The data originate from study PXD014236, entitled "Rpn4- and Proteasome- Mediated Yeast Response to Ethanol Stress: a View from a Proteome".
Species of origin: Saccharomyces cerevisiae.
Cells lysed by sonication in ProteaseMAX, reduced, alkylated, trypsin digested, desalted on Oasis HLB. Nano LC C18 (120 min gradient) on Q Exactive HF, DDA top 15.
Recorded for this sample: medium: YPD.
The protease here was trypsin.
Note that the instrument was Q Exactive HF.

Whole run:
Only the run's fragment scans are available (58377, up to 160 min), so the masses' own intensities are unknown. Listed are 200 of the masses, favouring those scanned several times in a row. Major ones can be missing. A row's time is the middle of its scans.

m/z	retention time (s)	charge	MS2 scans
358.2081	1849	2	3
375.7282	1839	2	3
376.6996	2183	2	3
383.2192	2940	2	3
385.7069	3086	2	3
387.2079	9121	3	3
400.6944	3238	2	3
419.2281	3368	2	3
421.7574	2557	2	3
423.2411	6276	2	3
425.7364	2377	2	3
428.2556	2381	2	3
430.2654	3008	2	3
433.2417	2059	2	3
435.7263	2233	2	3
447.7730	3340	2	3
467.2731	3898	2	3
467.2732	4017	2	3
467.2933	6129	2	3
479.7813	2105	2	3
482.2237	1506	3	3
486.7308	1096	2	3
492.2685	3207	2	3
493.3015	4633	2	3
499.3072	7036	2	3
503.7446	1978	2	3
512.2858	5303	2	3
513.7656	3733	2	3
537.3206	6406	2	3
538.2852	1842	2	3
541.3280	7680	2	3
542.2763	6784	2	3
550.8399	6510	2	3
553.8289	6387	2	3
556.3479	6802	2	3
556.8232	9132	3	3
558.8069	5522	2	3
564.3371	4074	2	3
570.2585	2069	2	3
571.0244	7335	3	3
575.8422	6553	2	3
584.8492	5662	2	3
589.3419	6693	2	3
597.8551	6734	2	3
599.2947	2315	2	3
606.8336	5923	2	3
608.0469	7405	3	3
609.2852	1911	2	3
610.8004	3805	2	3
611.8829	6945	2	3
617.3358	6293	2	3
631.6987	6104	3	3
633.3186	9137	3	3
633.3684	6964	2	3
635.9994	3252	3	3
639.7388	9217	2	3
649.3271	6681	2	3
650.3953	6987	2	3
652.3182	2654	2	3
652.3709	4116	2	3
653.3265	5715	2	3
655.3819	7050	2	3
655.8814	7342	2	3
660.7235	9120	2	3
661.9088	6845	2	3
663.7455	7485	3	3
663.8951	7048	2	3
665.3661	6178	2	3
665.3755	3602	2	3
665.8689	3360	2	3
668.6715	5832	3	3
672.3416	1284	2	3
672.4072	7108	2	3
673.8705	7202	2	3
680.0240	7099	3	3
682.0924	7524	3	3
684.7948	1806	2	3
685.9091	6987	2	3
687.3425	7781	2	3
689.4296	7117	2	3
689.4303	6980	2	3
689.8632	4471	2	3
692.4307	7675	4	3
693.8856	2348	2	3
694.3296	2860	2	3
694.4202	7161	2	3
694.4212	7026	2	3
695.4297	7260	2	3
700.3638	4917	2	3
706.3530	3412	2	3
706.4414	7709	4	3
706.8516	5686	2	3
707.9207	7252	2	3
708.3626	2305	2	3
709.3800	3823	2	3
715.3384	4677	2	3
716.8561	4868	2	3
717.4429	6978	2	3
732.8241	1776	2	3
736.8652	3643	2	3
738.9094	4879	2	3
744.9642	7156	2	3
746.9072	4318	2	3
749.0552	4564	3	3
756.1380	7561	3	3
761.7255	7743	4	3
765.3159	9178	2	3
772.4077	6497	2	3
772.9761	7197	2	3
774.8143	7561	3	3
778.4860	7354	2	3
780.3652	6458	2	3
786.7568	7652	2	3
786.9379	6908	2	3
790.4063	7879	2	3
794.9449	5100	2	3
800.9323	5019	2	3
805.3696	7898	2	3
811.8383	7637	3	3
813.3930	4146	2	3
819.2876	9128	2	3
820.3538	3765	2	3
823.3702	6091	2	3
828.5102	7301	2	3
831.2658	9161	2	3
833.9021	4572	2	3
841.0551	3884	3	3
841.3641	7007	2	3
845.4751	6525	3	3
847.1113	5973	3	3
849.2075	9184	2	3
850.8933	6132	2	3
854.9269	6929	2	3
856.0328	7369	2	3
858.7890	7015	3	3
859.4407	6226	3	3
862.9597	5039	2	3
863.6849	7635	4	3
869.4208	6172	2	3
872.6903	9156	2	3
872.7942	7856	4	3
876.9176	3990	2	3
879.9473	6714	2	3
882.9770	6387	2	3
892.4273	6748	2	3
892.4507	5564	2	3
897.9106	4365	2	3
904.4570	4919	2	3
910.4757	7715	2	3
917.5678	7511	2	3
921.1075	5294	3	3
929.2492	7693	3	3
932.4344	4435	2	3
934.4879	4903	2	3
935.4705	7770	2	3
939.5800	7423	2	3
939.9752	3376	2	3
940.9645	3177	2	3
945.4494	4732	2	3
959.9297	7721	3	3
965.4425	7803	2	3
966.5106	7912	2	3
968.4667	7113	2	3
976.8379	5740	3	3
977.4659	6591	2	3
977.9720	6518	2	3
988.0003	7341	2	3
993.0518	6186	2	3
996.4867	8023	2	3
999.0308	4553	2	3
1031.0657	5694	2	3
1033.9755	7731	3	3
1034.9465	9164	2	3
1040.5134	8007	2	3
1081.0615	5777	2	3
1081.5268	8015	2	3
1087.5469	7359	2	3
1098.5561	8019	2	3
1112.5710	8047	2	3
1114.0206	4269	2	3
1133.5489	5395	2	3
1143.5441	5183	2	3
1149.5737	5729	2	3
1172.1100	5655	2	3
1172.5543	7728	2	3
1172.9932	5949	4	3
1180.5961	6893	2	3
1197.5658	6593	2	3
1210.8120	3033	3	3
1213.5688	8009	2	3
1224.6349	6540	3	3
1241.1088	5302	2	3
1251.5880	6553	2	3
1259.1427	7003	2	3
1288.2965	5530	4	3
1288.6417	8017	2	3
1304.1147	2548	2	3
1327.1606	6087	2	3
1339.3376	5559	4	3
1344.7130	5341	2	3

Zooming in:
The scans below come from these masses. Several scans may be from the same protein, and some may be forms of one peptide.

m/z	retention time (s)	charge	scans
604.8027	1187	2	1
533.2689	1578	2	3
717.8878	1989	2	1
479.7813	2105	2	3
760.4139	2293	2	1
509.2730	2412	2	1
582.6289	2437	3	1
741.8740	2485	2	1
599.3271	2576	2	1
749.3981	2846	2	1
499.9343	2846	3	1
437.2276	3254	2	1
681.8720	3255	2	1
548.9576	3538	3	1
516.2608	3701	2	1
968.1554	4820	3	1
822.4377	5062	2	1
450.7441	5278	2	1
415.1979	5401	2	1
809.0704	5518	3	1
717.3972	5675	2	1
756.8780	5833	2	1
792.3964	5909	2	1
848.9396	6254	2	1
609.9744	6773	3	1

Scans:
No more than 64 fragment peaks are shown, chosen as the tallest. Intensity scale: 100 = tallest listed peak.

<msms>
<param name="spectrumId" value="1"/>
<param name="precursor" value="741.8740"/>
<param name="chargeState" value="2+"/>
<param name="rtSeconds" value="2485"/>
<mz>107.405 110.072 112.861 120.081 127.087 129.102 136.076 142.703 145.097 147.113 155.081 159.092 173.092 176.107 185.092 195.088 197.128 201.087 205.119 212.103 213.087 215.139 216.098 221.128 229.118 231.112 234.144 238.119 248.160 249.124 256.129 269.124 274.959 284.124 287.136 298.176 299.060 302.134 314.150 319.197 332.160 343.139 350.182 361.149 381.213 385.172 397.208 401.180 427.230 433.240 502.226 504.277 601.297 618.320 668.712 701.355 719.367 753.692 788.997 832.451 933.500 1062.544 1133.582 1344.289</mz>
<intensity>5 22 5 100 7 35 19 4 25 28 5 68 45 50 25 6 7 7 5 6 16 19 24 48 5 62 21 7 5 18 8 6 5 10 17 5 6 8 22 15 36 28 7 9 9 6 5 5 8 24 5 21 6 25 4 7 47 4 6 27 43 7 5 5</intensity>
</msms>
Candidate: FTTAETITNANTAK [confident]
Source protein: Glucose-6-phosphate isomerase (PGI1, P12709)
Marked peaks: F immonium (120.081), y1-H2O (129.102), TA-CO internal (145.097), y1 (147.113), TA-H2O internal (155.081), TA internal (173.092), TI-H2O internal (197.128), AE internal (201.087), TI internal (215.139), TN internal (216.098), a2 (221.128), b2-H2O (231.112), b2 (249.124), TNA-H2O internal (269.124), TAE-H2O internal (284.124), TNA internal (287.136), TAE internal (302.134), y3 (319.197), b3-H2O (332.160), TNAN internal (401.180), y4 (433.240), y5 (504.277), y6-NH3 (601.297), y6 (618.320), y7-H2O (701.355), y7 (719.367), y8 (832.451), y9 (933.500), y10 (1062.544), y11 (1133.582)

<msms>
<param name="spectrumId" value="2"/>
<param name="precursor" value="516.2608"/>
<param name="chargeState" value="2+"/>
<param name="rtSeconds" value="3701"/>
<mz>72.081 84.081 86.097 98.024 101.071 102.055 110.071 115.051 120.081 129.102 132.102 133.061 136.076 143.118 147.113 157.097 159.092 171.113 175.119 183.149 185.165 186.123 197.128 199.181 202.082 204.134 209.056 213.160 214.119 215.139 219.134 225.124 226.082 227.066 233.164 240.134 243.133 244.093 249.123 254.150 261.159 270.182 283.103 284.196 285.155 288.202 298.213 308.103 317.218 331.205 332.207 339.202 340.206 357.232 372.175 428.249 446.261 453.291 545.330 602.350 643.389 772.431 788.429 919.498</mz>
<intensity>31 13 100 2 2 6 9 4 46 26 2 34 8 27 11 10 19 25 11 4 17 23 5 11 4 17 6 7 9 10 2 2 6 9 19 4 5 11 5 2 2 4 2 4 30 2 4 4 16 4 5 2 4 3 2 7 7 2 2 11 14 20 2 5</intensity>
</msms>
Candidate: DQWGVELGK [confident]
Source protein: Glucose-6-phosphate isomerase (PGI1, P12709)
Marked peaks: V immonium (72.081), K-NH3 immonium (84.081), L/I immonium (86.097), Q immonium (101.071), E immonium (102.055), y1-H2O (129.102), y1 (147.113), W immonium (159.092), y2-H2O (186.123), y2 (204.134), b2-H2O (226.082), b2-NH3 (227.066), b2 (244.093), y3 (317.218), y4-H2O (428.249), y4 (446.261), y5 (545.330), y6 (602.350), y7 (788.429)

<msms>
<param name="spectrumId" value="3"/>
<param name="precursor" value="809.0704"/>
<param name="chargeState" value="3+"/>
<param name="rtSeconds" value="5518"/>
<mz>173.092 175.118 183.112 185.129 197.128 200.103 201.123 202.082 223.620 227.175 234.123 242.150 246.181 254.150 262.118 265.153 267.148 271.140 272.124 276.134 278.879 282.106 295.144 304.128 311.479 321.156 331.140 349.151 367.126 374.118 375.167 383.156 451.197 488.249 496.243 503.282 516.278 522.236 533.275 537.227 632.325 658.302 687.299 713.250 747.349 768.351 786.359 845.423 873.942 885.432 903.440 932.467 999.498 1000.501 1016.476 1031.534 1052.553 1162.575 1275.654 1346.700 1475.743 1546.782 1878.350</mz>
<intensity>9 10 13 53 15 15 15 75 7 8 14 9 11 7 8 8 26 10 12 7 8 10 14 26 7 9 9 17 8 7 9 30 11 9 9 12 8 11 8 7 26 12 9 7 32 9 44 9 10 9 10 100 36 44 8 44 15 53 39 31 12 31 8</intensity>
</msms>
Candidate: LASNFFAQAEALMVGKDEEQVK [confident]
Source protein: Glucose-6-phosphate isomerase (PGI1, P12709)
Marked peaks: b2 (185.129), AQ internal (200.103), SN internal (202.082), NF-CO internal (234.123), y2 (246.181), b3-H2O (254.150), NF internal (262.118), FF-CO internal (267.148), AQA internal (271.140), AEA internal (272.124), FF internal (295.144), SNF-H2O internal (331.140), SNF internal (349.151), DEE internal (374.118), y4 (503.282), y9²⁺ (516.278), b5 (533.275), y5 (632.325), y6 (747.349), y8 (932.467), y9 (1031.534), y10 (1162.575), y11 (1275.654), y12 (1346.700), y13 (1475.743), y14 (1546.782)

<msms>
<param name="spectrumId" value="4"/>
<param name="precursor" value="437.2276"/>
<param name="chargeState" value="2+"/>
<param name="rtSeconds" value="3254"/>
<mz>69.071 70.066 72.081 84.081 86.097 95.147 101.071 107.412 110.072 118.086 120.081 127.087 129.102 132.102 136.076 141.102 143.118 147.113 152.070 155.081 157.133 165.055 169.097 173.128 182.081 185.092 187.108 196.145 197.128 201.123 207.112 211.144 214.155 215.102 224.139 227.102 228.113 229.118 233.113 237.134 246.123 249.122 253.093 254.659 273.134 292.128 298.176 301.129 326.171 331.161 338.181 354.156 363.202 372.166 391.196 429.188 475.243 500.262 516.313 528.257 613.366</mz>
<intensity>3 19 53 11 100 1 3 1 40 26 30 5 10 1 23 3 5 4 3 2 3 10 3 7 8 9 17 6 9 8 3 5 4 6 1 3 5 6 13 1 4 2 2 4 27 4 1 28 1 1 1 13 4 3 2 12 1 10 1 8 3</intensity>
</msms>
Candidate: HYAGVLDV [confident]
Source protein: Glucose-6-phosphate isomerase (PGI1, P12709)
Marked peaks: V immonium (72.081), L/I immonium (86.097), H immonium (110.072), y1 (118.086), Y immonium (136.076), LD-CO internal (201.123), y2-H2O (215.102), LD internal (229.118), y2 (233.113), a2 (273.134), YAG internal (292.128), b2 (301.129), b3-H2O (354.156), b3 (372.166), YAGV internal (391.196), b4 (429.188), a5 (500.262), b5 (528.257)

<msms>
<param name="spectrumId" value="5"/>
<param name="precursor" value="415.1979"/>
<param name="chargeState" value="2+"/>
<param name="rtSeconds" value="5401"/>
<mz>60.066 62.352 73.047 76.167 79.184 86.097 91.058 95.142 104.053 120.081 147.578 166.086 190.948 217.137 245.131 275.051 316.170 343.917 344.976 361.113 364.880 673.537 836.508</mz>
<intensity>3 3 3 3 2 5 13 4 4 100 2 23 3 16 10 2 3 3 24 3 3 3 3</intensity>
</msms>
Candidate: MLASNFF [fairly confident]
Source protein: Glucose-6-phosphate isomerase (PGI1, P12709)
Marked peaks: L/I immonium (86.097), M immonium (104.053), F immonium (120.081), y1 (166.086), a2 (217.137), b2 (245.131), b3 (316.170)

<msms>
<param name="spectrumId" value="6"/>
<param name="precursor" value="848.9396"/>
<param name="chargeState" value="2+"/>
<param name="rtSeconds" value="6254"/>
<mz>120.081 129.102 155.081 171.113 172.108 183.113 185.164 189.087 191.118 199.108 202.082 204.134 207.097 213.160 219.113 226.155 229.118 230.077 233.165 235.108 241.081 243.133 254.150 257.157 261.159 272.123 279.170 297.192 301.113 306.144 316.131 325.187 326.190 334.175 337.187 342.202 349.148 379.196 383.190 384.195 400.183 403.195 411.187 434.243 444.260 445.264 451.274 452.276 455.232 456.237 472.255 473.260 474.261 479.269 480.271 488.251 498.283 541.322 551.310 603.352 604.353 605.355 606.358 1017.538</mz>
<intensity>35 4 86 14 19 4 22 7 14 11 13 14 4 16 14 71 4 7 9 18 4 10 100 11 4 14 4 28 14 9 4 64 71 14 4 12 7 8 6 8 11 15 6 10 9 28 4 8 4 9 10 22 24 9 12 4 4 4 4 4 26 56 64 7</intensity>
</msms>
Candidate: LASNFFAQAEALMVGK [doubtful]
Source protein: Glucose-6-phosphate isomerase (PGI1, P12709), if the peptide is right
Marked peaks: F immonium (120.081), y1-H2O (129.102), y2 (204.134), b3-H2O (254.150), y4 (434.243), y10 (1017.538)

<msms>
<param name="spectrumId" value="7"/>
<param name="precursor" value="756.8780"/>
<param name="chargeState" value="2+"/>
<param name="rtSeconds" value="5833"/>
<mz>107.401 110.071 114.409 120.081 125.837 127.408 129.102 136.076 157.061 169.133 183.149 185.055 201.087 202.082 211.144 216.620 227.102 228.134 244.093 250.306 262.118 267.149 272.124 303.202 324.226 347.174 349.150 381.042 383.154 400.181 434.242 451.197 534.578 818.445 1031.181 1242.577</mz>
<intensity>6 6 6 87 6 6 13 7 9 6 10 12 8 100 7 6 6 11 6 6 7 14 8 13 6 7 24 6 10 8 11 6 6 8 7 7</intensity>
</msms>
Candidate: SNFFAQAEALMVGK [fairly confident]
Source protein: Glucose-6-phosphate isomerase (PGI1, P12709)
Marked peaks: F immonium (120.081), y1-H2O (129.102), b2-NH3 (185.055), AE internal (201.087), b2 (202.082), NF internal (262.118), AEA internal (272.124), y3 (303.202), b3 (349.150), AQAE internal (400.181), y4 (434.242), y8 (818.445)

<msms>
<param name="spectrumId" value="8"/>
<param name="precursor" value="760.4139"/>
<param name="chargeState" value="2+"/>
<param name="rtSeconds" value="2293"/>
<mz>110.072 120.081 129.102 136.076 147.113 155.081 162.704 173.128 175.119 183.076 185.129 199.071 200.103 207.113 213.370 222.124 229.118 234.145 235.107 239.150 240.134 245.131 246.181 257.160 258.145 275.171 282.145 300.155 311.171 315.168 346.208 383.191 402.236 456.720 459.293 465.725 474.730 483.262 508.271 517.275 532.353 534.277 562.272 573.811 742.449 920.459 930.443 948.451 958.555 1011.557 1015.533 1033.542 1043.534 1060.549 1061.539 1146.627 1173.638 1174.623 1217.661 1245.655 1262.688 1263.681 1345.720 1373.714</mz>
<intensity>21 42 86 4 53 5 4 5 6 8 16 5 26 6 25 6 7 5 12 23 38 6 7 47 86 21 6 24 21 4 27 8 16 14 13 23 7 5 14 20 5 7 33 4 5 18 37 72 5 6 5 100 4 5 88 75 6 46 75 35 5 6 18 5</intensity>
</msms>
Candidate: FSGNRPTTSILAQK [confident]
Source protein: Glucose-6-phosphate isomerase (PGI1, P12709)
Marked peaks: F immonium (120.081), y1-H2O (129.102), y1 (147.113), LA internal (185.129), AQ internal (200.103), a2 (207.113), b2 (235.107), y2-H2O (257.160), y2-NH3 (258.145), y2 (275.171), PTT-H2O internal (282.145), PTT internal (300.155), y3 (346.208), y4 (459.293), b9-H2O²⁺ (465.725), b9²⁺ (474.730), a5 (534.277), b5 (562.272), y7-H2O (742.449), a9 (920.459), b9-H2O (930.443), b9 (948.451), y9 (958.555), a10 (1033.542), b10-H2O (1043.534), b10 (1061.539), a11 (1146.627), b11 (1174.623), a12 (1217.661), b12 (1245.655), a13 (1345.720), b13 (1373.714)

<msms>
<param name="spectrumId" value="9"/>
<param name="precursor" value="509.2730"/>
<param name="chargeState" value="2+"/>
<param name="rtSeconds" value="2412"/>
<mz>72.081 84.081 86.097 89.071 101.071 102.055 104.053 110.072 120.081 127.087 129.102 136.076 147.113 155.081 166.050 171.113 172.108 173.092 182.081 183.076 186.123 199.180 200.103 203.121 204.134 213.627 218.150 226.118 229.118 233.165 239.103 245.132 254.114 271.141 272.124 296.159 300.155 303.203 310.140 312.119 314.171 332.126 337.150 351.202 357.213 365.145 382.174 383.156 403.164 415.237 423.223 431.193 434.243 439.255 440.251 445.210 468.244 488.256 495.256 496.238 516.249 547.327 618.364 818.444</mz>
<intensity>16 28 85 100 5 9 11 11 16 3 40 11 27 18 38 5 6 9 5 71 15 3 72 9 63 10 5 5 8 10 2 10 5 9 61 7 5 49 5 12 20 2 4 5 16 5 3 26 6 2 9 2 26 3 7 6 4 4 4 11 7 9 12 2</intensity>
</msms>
Relative to scan 7, the neutral mass is about 495.21 Da lighter. Recurring here: scan 7's y3, y4 and y8.
Candidate: AQAEALMVGK [confident]
Source protein: Glucose-6-phosphate isomerase (PGI1, P12709)
Marked peaks: V immonium (72.081), K-NH3 immonium (84.081), L/I immonium (86.097), Q immonium (101.071), E immonium (102.055), M immonium (104.053), y1-H2O (129.102), y1 (147.113), a2 (172.108), b2-NH3 (183.076), y2-H2O (186.123), b2 (200.103), y2 (204.134), LM internal (245.132), b3-NH3 (254.114), b3 (271.141), AEA internal (272.124), EAL-H2O internal (296.159), y3 (303.203), EAL internal (314.171), b4-H2O (382.174), b4-NH3 (383.156), ALMV internal (415.237), y4 (434.243), EALM internal (445.210), y5 (547.327), y6 (618.364), y8 (818.444)

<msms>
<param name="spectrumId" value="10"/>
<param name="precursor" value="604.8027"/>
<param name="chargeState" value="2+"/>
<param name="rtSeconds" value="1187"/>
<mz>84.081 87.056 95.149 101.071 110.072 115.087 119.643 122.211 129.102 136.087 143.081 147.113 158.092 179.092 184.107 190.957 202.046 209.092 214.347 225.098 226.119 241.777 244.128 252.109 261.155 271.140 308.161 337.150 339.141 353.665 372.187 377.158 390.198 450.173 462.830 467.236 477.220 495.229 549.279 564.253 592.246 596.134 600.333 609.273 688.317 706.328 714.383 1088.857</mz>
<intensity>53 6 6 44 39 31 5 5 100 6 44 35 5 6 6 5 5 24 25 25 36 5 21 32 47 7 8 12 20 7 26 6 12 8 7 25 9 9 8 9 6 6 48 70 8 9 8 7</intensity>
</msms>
Candidate: AAQSHNPIENK [confident]
Source protein: Glucose-6-phosphate isomerase (PGI1, P12709)
Marked peaks: K-NH3 immonium (84.081), N immonium (87.056), Q immonium (101.071), H immonium (110.072), a2 (115.087), y1-H2O (129.102), b2 (143.081), y1 (147.113), SH internal (225.098), y2-NH3 (244.128), HN internal (252.109), y2 (261.155), b3 (271.140), SHN internal (339.141), b7²⁺ (353.665), y3-H2O (372.187), y3 (390.198), a5 (467.236), b5-H2O (477.220), b5 (495.229), b6-NH3 (592.246), y5 (600.333), b6 (609.273), b7-H2O (688.317), b7 (706.328), y6 (714.383)

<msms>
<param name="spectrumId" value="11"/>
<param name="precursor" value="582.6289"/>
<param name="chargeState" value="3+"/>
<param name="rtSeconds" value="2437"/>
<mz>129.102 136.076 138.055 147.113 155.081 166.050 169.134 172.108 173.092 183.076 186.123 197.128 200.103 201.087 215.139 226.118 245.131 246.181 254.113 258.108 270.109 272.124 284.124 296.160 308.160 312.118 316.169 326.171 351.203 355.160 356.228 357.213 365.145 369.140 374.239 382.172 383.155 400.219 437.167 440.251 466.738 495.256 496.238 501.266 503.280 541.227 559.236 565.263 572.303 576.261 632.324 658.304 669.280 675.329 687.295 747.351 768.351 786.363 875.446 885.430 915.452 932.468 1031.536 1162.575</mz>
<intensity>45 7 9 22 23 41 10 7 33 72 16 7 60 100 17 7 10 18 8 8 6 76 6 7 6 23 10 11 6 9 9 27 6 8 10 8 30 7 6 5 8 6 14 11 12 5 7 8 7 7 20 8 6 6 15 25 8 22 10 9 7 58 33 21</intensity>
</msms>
Relative to scan 3, this peptide measures about 679.32 Da lighter. The peaks in common include that scan's y2, y4, y5, y6, y8, y9 and y10.
Candidate: AQAEALMVGKDEEQVK [confident]
Source protein: Glucose-6-phosphate isomerase (PGI1, P12709)
Marked peaks: y1-H2O (129.102), y1 (147.113), a2 (172.108), AE-CO internal (173.092), b2-NH3 (183.076), GK internal (186.123), b2 (200.103), AE internal (201.087), LM internal (245.131), y2 (246.181), b3-NH3 (254.113), EQ internal (258.108), AEA internal (272.124), ALM internal (316.169), y3-H2O (356.228), y3-NH3 (357.213), y3 (374.239), b4-H2O (382.172), b4-NH3 (383.155), VGKD internal (400.219), y8²⁺ (466.738), y4 (503.280), y5 (632.324), y6 (747.351), y7 (875.446), y8 (932.468), y9 (1031.536), y10 (1162.575)

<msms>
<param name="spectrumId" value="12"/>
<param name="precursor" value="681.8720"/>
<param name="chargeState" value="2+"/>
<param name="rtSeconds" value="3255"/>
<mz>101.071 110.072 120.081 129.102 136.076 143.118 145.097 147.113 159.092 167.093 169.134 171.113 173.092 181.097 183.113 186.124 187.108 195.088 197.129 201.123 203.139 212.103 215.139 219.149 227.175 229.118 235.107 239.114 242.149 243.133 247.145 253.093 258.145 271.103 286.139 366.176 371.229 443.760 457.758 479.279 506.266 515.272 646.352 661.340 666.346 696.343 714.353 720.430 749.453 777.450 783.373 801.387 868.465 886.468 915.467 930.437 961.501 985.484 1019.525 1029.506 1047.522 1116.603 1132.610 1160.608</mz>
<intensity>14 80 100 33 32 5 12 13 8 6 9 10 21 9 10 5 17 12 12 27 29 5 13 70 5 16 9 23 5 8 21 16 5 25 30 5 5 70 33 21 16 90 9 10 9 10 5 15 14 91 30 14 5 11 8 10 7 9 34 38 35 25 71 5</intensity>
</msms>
Candidate: VFSGNRPTTSILA [tentative]
Source protein: Glucose-6-phosphate isomerase (PGI1, P12709), if the peptide is right
Marked peaks: F immonium (120.081), y2 (203.139), a2 (219.149), b2 (247.145), b6 (661.340), a10 (1019.525), b10-H2O (1029.506), b10 (1047.522), y11 (1116.603), a11 (1132.610), b11 (1160.608)

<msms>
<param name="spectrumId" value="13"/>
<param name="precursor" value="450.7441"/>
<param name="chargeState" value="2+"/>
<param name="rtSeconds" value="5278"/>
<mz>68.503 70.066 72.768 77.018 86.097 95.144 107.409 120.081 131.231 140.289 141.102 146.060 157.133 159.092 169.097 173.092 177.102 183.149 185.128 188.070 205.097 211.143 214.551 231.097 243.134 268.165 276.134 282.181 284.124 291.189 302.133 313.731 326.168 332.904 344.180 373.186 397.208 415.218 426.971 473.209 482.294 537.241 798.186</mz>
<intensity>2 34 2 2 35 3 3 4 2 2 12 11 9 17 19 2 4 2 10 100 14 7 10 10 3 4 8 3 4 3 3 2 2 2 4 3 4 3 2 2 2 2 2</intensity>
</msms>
Candidate: LATELPAW [confident]
Source protein: Glucose-6-phosphate isomerase (PGI1, P12709)
Marked peaks: P immonium (70.066), L/I immonium (86.097), a2 (157.133), W immonium (159.092), b2 (185.128), y1 (205.097), b3-H2O (268.165), y2 (276.134), LPA internal (282.181), ATE-H2O internal (284.124), ATE internal (302.133), TEL-H2O internal (326.168), TEL internal (344.180), y3 (373.186), b4-H2O (397.208), b4 (415.218)

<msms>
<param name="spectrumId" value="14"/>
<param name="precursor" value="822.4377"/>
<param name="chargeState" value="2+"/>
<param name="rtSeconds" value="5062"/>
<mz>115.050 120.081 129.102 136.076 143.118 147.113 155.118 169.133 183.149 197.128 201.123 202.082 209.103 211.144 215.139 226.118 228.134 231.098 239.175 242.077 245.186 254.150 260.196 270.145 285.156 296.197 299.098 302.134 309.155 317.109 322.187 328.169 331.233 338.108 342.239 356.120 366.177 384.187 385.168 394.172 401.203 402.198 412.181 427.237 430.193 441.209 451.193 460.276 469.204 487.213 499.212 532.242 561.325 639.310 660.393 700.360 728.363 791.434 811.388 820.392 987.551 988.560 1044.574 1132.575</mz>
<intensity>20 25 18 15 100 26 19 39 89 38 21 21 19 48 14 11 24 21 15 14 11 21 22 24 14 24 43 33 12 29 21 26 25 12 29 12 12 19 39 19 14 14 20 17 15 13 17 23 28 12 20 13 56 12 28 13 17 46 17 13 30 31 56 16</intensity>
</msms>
Candidate: GIGGSDLGPVMVTEALK [confident]
Source protein: Glucose-6-phosphate isomerase (PGI1, P12709)
Marked peaks: y1-H2O (129.102), a2 (143.118), y1 (147.113), GGS internal (202.082), b3 (228.134), GPV internal (254.150), y2 (260.196), b4 (285.156), TEA internal (302.134), GGSD internal (317.109), PVM internal (328.169), y3 (331.233), VTEA internal (401.203), PVMV internal (427.237), y4 (460.276), b6-H2O (469.204), b6 (487.213), y5 (561.325), b8-H2O (639.310), y6 (660.393), y14-NH3²⁺ (700.360), y7 (791.434), y9 (987.551), y9 iso1 (988.560), y10 (1044.574)

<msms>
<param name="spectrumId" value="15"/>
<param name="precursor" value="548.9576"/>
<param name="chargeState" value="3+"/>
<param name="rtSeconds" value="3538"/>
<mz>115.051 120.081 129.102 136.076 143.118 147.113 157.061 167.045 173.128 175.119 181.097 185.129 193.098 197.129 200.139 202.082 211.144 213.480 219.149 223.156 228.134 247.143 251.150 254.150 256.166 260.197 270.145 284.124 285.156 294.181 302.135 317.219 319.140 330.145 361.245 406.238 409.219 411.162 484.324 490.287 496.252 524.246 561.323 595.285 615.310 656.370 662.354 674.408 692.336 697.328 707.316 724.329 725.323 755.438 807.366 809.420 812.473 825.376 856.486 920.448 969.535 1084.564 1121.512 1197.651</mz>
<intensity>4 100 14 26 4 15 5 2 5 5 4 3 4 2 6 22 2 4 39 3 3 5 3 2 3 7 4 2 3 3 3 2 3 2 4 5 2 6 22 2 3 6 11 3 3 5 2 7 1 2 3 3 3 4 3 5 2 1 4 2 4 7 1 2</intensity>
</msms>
Candidate: FVSNIDGTHIAETLK [confident]
Source protein: Glucose-6-phosphate isomerase (PGI1, P12709)
Marked peaks: F immonium (120.081), y1-H2O (129.102), y1 (147.113), IA internal (185.129), NI-CO internal (200.139), SN internal (202.082), a2 (219.149), HI-CO internal (223.156), NI internal (228.134), b2 (247.143), HI internal (251.150), y2 (260.197), AET-H2O internal (284.124), AET internal (302.135), y3 (361.245), y7²⁺ (406.238), GTHI internal (409.219), DGTH internal (411.162), y4 (490.287), y5 (561.323), y6 (674.408), y9 (969.535), y11 (1197.651)

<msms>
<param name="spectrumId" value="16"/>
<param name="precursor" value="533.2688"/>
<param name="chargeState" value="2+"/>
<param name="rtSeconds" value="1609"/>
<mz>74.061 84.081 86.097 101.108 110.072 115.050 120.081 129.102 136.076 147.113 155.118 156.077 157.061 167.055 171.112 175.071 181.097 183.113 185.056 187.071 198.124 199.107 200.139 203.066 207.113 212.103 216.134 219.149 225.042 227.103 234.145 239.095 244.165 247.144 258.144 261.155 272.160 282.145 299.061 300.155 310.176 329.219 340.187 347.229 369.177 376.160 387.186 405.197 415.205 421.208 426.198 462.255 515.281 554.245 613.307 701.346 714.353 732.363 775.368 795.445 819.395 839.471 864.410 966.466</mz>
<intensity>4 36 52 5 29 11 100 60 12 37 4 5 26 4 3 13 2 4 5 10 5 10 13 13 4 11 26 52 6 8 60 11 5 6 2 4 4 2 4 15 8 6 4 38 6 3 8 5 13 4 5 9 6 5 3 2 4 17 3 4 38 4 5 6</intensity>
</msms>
Candidate: VFSGNRPTTS [tentative]
Source protein: Glucose-6-phosphate isomerase (PGI1, P12709), if the peptide is right
Marked peaks: T immonium (74.061), F immonium (120.081), a2 (219.149), b2 (247.144), PTT-H2O internal (282.145), PTT internal (300.155), y4-H2O (387.186), y4 (405.197), SGNR internal (415.205), y7-H2O (714.353), y7 (732.363), y8 (819.395), y9 (966.466)

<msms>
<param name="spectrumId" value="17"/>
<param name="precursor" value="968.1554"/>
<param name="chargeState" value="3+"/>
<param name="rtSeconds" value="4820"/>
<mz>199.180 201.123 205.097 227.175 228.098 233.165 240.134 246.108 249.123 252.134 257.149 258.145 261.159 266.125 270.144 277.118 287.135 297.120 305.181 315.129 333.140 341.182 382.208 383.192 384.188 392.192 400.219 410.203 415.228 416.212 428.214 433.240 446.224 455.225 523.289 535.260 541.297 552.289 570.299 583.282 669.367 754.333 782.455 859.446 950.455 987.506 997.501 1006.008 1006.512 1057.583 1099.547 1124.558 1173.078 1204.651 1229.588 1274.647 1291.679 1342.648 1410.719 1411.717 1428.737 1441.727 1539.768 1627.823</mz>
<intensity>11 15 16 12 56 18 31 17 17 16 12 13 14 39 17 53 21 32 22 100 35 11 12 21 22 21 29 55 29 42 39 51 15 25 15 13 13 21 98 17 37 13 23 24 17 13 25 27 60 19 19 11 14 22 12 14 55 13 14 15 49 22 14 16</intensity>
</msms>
Candidate: STGSILFGEPATNAQHSFFQLVHQGTK [confident]
Source protein: Glucose-6-phosphate isomerase (PGI1, P12709)
Marked peaks: IL-CO internal (199.180), SI internal (201.123), FG internal (205.097), IL internal (227.175), b3-H2O (228.098), LF-CO internal (233.165), GSI-H2O internal (240.134), b3 (246.108), PAT-H2O internal (252.134), GSI internal (258.145), LF internal (261.159), QH internal (266.125), PAT internal (270.144), ATN internal (287.135), y3 (305.181), b4-H2O (315.129), b4 (333.140), PATN internal (384.188), y4-H2O (415.228), y4-NH3 (416.212), b5-H2O (428.214), y4 (433.240), b5 (446.224), PATNA internal (455.225), b6-H2O (541.297), y5-H2O (552.289), y5 (570.299), PATNAQ internal (583.282), y6 (669.367), y7 (782.455), y18-NH3²⁺ (997.501), y18²⁺ (1006.008), y18²⁺ iso1 (1006.512), y9 (1057.583), y10 (1204.651), y11-NH3 (1274.647), y11 (1291.679), y12-H2O (1410.719), y12-NH3 (1411.717), y12 (1428.737), y13-NH3 (1539.768), y14 (1627.823)

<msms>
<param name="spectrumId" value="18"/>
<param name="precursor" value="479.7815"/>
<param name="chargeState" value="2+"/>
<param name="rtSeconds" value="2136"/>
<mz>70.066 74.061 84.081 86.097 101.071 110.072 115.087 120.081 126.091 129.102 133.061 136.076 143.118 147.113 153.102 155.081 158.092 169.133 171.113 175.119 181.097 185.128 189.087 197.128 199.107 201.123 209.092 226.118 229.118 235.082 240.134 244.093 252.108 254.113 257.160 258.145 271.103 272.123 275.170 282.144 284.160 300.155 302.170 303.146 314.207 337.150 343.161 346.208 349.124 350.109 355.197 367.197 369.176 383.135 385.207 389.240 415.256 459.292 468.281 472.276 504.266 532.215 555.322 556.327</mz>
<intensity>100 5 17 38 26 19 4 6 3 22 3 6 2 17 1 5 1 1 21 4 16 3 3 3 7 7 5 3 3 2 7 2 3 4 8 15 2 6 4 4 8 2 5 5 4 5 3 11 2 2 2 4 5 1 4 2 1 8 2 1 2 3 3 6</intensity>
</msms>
Relative to scan 8, this peptide measures about 561.26 Da lighter. The peaks in common include that scan's y1, y2, y3 and y4.
Candidate: PTTSILAQK [confident]
Source protein: Glucose-6-phosphate isomerase (PGI1, P12709)
Marked peaks: P immonium (70.066), T immonium (74.061), K-NH3 immonium (84.081), L/I immonium (86.097), Q immonium (101.071), y1-H2O (129.102), y1 (147.113), a2 (171.113), b2-H2O (181.097), LA internal (185.128), TS internal (189.087), b2 (199.107), SI internal (201.123), y2-H2O (257.160), y2-NH3 (258.145), y2 (275.170), b3-H2O (282.144), TSI-H2O internal (284.160), b3 (300.155), TSI internal (302.170), SIL internal (314.207), y3 (346.208), b4-H2O (369.176), TSIL internal (415.256), y4 (459.292)

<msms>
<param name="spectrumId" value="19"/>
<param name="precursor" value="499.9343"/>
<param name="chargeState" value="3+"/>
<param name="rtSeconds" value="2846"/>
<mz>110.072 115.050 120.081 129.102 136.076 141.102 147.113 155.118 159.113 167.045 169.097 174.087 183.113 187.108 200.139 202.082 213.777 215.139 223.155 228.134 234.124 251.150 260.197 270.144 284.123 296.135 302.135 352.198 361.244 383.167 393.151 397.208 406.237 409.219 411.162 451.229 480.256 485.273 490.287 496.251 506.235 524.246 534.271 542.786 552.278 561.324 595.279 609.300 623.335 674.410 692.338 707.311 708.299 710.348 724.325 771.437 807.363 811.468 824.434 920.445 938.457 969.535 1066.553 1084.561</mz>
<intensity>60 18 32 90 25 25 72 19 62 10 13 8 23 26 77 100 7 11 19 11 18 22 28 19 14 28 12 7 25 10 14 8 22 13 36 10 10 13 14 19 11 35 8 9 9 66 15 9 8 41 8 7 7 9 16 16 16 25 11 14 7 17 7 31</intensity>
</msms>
Against scan 15, this peptide measures about 147.07 Da lighter. Recurring here: that scan's y1, y2, y3, y4, y5, y6, y7²⁺ and y9.
Candidate: VSNIDGTHIAETLK [confident]
Source protein: Glucose-6-phosphate isomerase (PGI1, P12709)
Marked peaks: H immonium (110.072), y1-H2O (129.102), y1 (147.113), a2 (159.113), b2-H2O (169.097), SN-CO internal (174.087), b2 (187.108), NI-CO internal (200.139), SN internal (202.082), TL internal (215.139), HI-CO internal (223.155), NI internal (228.134), HI internal (251.150), y2 (260.197), b3-NH3 (284.123), GTH internal (296.135), AET internal (302.135), THI internal (352.198), y3 (361.244), b4-NH3 (397.208), y7²⁺ (406.237), GTHI internal (409.219), DGTH internal (411.162), HIAE internal (451.229), y9²⁺ (485.273), y4 (490.287), y10-NH3²⁺ (534.271), y10²⁺ (542.786), y5 (561.324), y6 (674.410), b8-NH3 (807.363), y7 (811.468), b9-NH3 (920.445), y9 (969.535), y10-H2O (1066.553), y10 (1084.561)

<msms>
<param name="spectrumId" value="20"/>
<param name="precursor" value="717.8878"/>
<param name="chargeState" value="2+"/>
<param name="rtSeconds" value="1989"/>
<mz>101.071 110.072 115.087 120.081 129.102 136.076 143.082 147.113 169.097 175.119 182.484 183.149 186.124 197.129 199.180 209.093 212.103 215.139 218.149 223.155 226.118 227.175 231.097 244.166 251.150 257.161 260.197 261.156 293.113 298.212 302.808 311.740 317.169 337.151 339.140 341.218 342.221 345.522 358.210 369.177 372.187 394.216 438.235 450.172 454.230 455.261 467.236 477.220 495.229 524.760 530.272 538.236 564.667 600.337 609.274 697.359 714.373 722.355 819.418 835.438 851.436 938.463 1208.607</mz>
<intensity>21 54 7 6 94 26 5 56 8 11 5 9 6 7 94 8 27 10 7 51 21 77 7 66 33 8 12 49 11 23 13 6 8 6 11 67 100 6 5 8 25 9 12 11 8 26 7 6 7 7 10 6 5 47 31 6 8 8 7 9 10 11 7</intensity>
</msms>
Relative to scan 10, this peptide measures about 226.17 Da heavier. Recurring here: that scan's y1, y2, y5 and y6. Shifted by that mass: that scan's b6 to 835.438 (b8 here).
Candidate: ILAAQSHNPIENK [confident]
Source protein: Glucose-6-phosphate isomerase (PGI1, P12709)
Marked peaks: Q immonium (101.071), H immonium (110.072), y1-H2O (129.102), y1 (147.113), a2 (199.180), b2 (227.175), y2 (261.156), b3 (298.212), SHN internal (339.140), y3-H2O (372.187), NPIE internal (454.230), y9-H2O²⁺ (524.760), y5 (600.337), y6-NH3 (697.359), y6 (714.373), b8 (835.438), y7 (851.436), y8 (938.463), y11 (1208.607)

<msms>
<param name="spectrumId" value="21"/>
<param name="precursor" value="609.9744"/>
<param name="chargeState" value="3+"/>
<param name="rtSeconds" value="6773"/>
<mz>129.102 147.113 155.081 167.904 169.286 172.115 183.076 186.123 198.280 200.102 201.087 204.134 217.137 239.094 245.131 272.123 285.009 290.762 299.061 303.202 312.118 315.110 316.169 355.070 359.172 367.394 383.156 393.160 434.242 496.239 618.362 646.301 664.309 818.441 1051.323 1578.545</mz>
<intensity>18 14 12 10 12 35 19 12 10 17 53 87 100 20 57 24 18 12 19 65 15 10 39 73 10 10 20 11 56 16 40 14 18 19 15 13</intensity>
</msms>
Relative to scan 7, the neutral mass is about 315.16 Da heavier. The peaks in common include scan 7's y3, y4 and y8. Shifted by that mass: scan 7's b3 to 664.309 (b6 here).
Candidate: MLASNFFAQAEALMVGK [confident]
Source protein: Glucose-6-phosphate isomerase (PGI1, P12709)
Marked peaks: y1-H2O (129.102), y1 (147.113), AE-H2O internal (183.076), y2-H2O (186.123), AQ internal (200.102), AE internal (201.087), y2 (204.134), a2 (217.137), b2 (245.131), AEA internal (272.123), y3 (303.202), b3 (316.169), y4 (434.242), y6 (618.362), b6-H2O (646.301), b6 (664.309), y8 (818.441)

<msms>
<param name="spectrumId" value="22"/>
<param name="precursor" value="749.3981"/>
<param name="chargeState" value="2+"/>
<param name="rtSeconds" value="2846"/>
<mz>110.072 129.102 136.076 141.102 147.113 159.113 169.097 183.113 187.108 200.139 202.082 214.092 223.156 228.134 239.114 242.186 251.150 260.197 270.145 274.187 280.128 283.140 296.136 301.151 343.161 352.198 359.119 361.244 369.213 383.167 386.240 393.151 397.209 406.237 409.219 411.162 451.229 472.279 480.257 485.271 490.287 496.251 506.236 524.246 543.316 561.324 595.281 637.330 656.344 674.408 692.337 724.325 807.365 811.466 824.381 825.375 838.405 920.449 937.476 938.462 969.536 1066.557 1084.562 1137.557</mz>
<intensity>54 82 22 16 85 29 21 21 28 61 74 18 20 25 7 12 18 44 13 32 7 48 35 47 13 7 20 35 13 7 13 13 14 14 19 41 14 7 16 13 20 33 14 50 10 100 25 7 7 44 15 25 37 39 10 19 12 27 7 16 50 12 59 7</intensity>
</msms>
The same neutral mass as scan 19, in a different charge state and at about the same time. Recurring here: scan 19's y4, y5, y6, y7, y7²⁺, y9, y9²⁺ and y10.
Candidate: VSNIDGTHIAETLK [confident]
Source protein: Glucose-6-phosphate isomerase (PGI1, P12709)
Marked peaks: H immonium (110.072), y1-H2O (129.102), y1 (147.113), a2 (159.113), b2-H2O (169.097), b2 (187.108), NI-CO internal (200.139), SN internal (202.082), HI-CO internal (223.156), NI internal (228.134), TH internal (239.114), y2-H2O (242.186), HI internal (251.150), y2 (260.197), b3-H2O (283.140), GTH internal (296.136), b3 (301.151), NID internal (343.161), THI internal (352.198), y3 (361.244), b4-NH3 (397.209), y7²⁺ (406.237), GTHI internal (409.219), DGTH internal (411.162), HIAE internal (451.229), y4-H2O (472.279), y9²⁺ (485.271), y4 (490.287), y5-H2O (543.316), y5 (561.324), y12²⁺ (656.344), y6 (674.408), b8-NH3 (807.365), y7 (811.466), b9-NH3 (920.449), b9 (937.476), y9 (969.536), y10-H2O (1066.557), y10 (1084.562), b11 (1137.557)

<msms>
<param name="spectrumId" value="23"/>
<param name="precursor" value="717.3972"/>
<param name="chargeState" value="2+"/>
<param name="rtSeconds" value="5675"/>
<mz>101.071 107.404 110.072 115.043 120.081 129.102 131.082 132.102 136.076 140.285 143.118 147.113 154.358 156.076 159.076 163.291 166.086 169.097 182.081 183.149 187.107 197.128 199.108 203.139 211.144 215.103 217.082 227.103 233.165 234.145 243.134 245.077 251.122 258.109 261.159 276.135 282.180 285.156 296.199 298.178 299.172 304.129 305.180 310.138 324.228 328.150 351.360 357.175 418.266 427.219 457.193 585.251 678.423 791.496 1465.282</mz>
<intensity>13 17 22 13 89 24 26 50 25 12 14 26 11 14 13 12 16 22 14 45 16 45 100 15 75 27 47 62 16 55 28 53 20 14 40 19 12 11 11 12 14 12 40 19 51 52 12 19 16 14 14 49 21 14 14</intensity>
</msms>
Candidate: VDPETTLFLIASK [confident]
Source protein: Glucose-6-phosphate isomerase (PGI1, P12709)
Marked peaks: F immonium (120.081), y1-H2O (129.102), y1 (147.113), a2 (187.107), b2 (215.103), y2 (234.145), y3 (305.180), y4 (418.266), y6 (678.423), y7 (791.496)

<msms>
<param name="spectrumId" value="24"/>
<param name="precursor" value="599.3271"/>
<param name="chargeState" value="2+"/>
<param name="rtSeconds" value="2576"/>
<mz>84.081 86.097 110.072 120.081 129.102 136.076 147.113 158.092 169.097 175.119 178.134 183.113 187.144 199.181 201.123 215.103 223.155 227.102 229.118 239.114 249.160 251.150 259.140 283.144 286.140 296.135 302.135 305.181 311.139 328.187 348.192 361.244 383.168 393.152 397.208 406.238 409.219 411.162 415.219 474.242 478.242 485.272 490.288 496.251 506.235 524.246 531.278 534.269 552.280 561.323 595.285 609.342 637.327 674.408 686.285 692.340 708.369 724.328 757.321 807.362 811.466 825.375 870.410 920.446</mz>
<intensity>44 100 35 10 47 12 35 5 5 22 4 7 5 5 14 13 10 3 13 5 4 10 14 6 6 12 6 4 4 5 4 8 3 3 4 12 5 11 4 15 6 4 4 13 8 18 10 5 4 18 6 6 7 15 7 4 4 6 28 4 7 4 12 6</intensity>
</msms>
Compared with scan 19, the neutral mass is about 300.14 Da lighter. The peaks in common include that scan's y1, y3, y4, y5, y6, y7, y7²⁺ and y9²⁺.
Candidate: IDGTHIAETLK [confident]
Source protein: Glucose-6-phosphate isomerase (PGI1, P12709)
Marked peaks: K-NH3 immonium (84.081), L/I immonium (86.097), H immonium (110.072), y1-H2O (129.102), y1 (147.113), a2 (201.123), HI-CO internal (223.155), b2 (229.118), TH internal (239.114), HI internal (251.150), b3 (286.140), GTH internal (296.135), AET internal (302.135), y3 (361.244), y7²⁺ (406.238), GTHI internal (409.219), DGTH internal (411.162), IAET internal (415.219), y9²⁺ (485.272), y4 (490.288), a5 (496.251), b5-H2O (506.235), b5 (524.246), y10-NH3²⁺ (534.269), y5 (561.323), b6 (637.327), y6 (674.408), b7 (708.369), y7 (811.466), b9-H2O (920.446)

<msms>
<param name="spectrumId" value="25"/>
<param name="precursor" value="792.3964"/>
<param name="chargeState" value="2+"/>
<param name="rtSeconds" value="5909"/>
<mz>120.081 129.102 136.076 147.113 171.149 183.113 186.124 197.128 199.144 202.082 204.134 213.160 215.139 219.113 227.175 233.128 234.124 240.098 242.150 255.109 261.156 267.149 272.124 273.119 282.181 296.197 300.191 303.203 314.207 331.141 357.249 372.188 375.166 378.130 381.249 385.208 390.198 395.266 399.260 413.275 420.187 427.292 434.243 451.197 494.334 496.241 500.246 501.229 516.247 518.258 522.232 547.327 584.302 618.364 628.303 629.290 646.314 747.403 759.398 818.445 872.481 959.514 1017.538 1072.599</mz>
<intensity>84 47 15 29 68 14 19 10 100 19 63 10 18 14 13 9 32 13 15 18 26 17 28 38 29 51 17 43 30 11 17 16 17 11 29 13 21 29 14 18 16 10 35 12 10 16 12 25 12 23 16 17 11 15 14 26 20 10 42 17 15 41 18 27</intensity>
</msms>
Relative to scan 7, the neutral mass is about 71.04 Da heavier. Shared peaks include scan 7's y3, y4 and y8. Shifted by that mass: that scan's b2 to 273.119 (b3 here), b3 to 420.187 (b4 here).
Candidate: ASNFFAQAEALMVGK [confident]
Source protein: Glucose-6-phosphate isomerase (PGI1, P12709)
Marked peaks: F immonium (120.081), y1-H2O (129.102), y1 (147.113), y2-H2O (186.124), y2 (204.134), b3-H2O (255.109), AEA internal (272.124), b3 (273.119), y3 (303.203), AEAL internal (385.208), b4 (420.187), y4 (434.243), y5 (547.327), y6 (618.364), y7 (747.403), y8 (818.445), y10 (1017.538)

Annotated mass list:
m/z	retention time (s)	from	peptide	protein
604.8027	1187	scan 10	AAQSHNPIENK	PGI1
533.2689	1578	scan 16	VFSGNRPTTS (uncertain)	PGI1, if the peptide is right
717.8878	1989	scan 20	ILAAQSHNPIENK	PGI1
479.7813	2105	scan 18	PTTSILAQK	PGI1
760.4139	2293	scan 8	FSGNRPTTSILAQK	PGI1
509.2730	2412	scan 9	AQAEALMVGK	PGI1
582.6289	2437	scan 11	AQAEALMVGKDEEQVK	PGI1
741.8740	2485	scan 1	FTTAETITNANTAK	PGI1
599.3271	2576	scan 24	IDGTHIAETLK	PGI1
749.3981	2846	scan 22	VSNIDGTHIAETLK	PGI1
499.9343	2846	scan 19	VSNIDGTHIAETLK	PGI1
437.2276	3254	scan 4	HYAGVLDV	PGI1
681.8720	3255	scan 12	VFSGNRPTTSILA (uncertain)	PGI1, if the peptide is right
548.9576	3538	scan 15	FVSNIDGTHIAETLK	PGI1
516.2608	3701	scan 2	DQWGVELGK	PGI1
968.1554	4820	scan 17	STGSILFGEPATNAQHSFFQLVHQGTK	PGI1
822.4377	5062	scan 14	GIGGSDLGPVMVTEALK	PGI1
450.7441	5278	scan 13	LATELPAW	PGI1
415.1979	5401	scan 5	MLASNFF	PGI1
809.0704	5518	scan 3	LASNFFAQAEALMVGKDEEQVK	PGI1
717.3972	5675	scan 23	VDPETTLFLIASK	PGI1
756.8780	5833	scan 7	SNFFAQAEALMVGK	PGI1
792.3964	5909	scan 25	ASNFFAQAEALMVGK	PGI1
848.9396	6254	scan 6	LASNFFAQAEALMVGK (only a guess)	PGI1, if the peptide is right
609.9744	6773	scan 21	MLASNFFAQAEALMVGK	PGI1

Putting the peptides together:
- Scans 1, 2, 3, 4, 5, 7, 8, 9, 10, 11, 13, 14, 15, 17, 18, 19, 20, 21, 22, 23, 24 and 25: 21 peptides of Glucose-6-phosphate isomerase (PGI1, P12709). These scans cover residues 11-18, 165-189, 191-205, 207-219, 221-234, 383-409, 416-428, 433-455, 469-482 and 512-520 of its 554 residues. Scans 6, 12 and 16 may belong here too.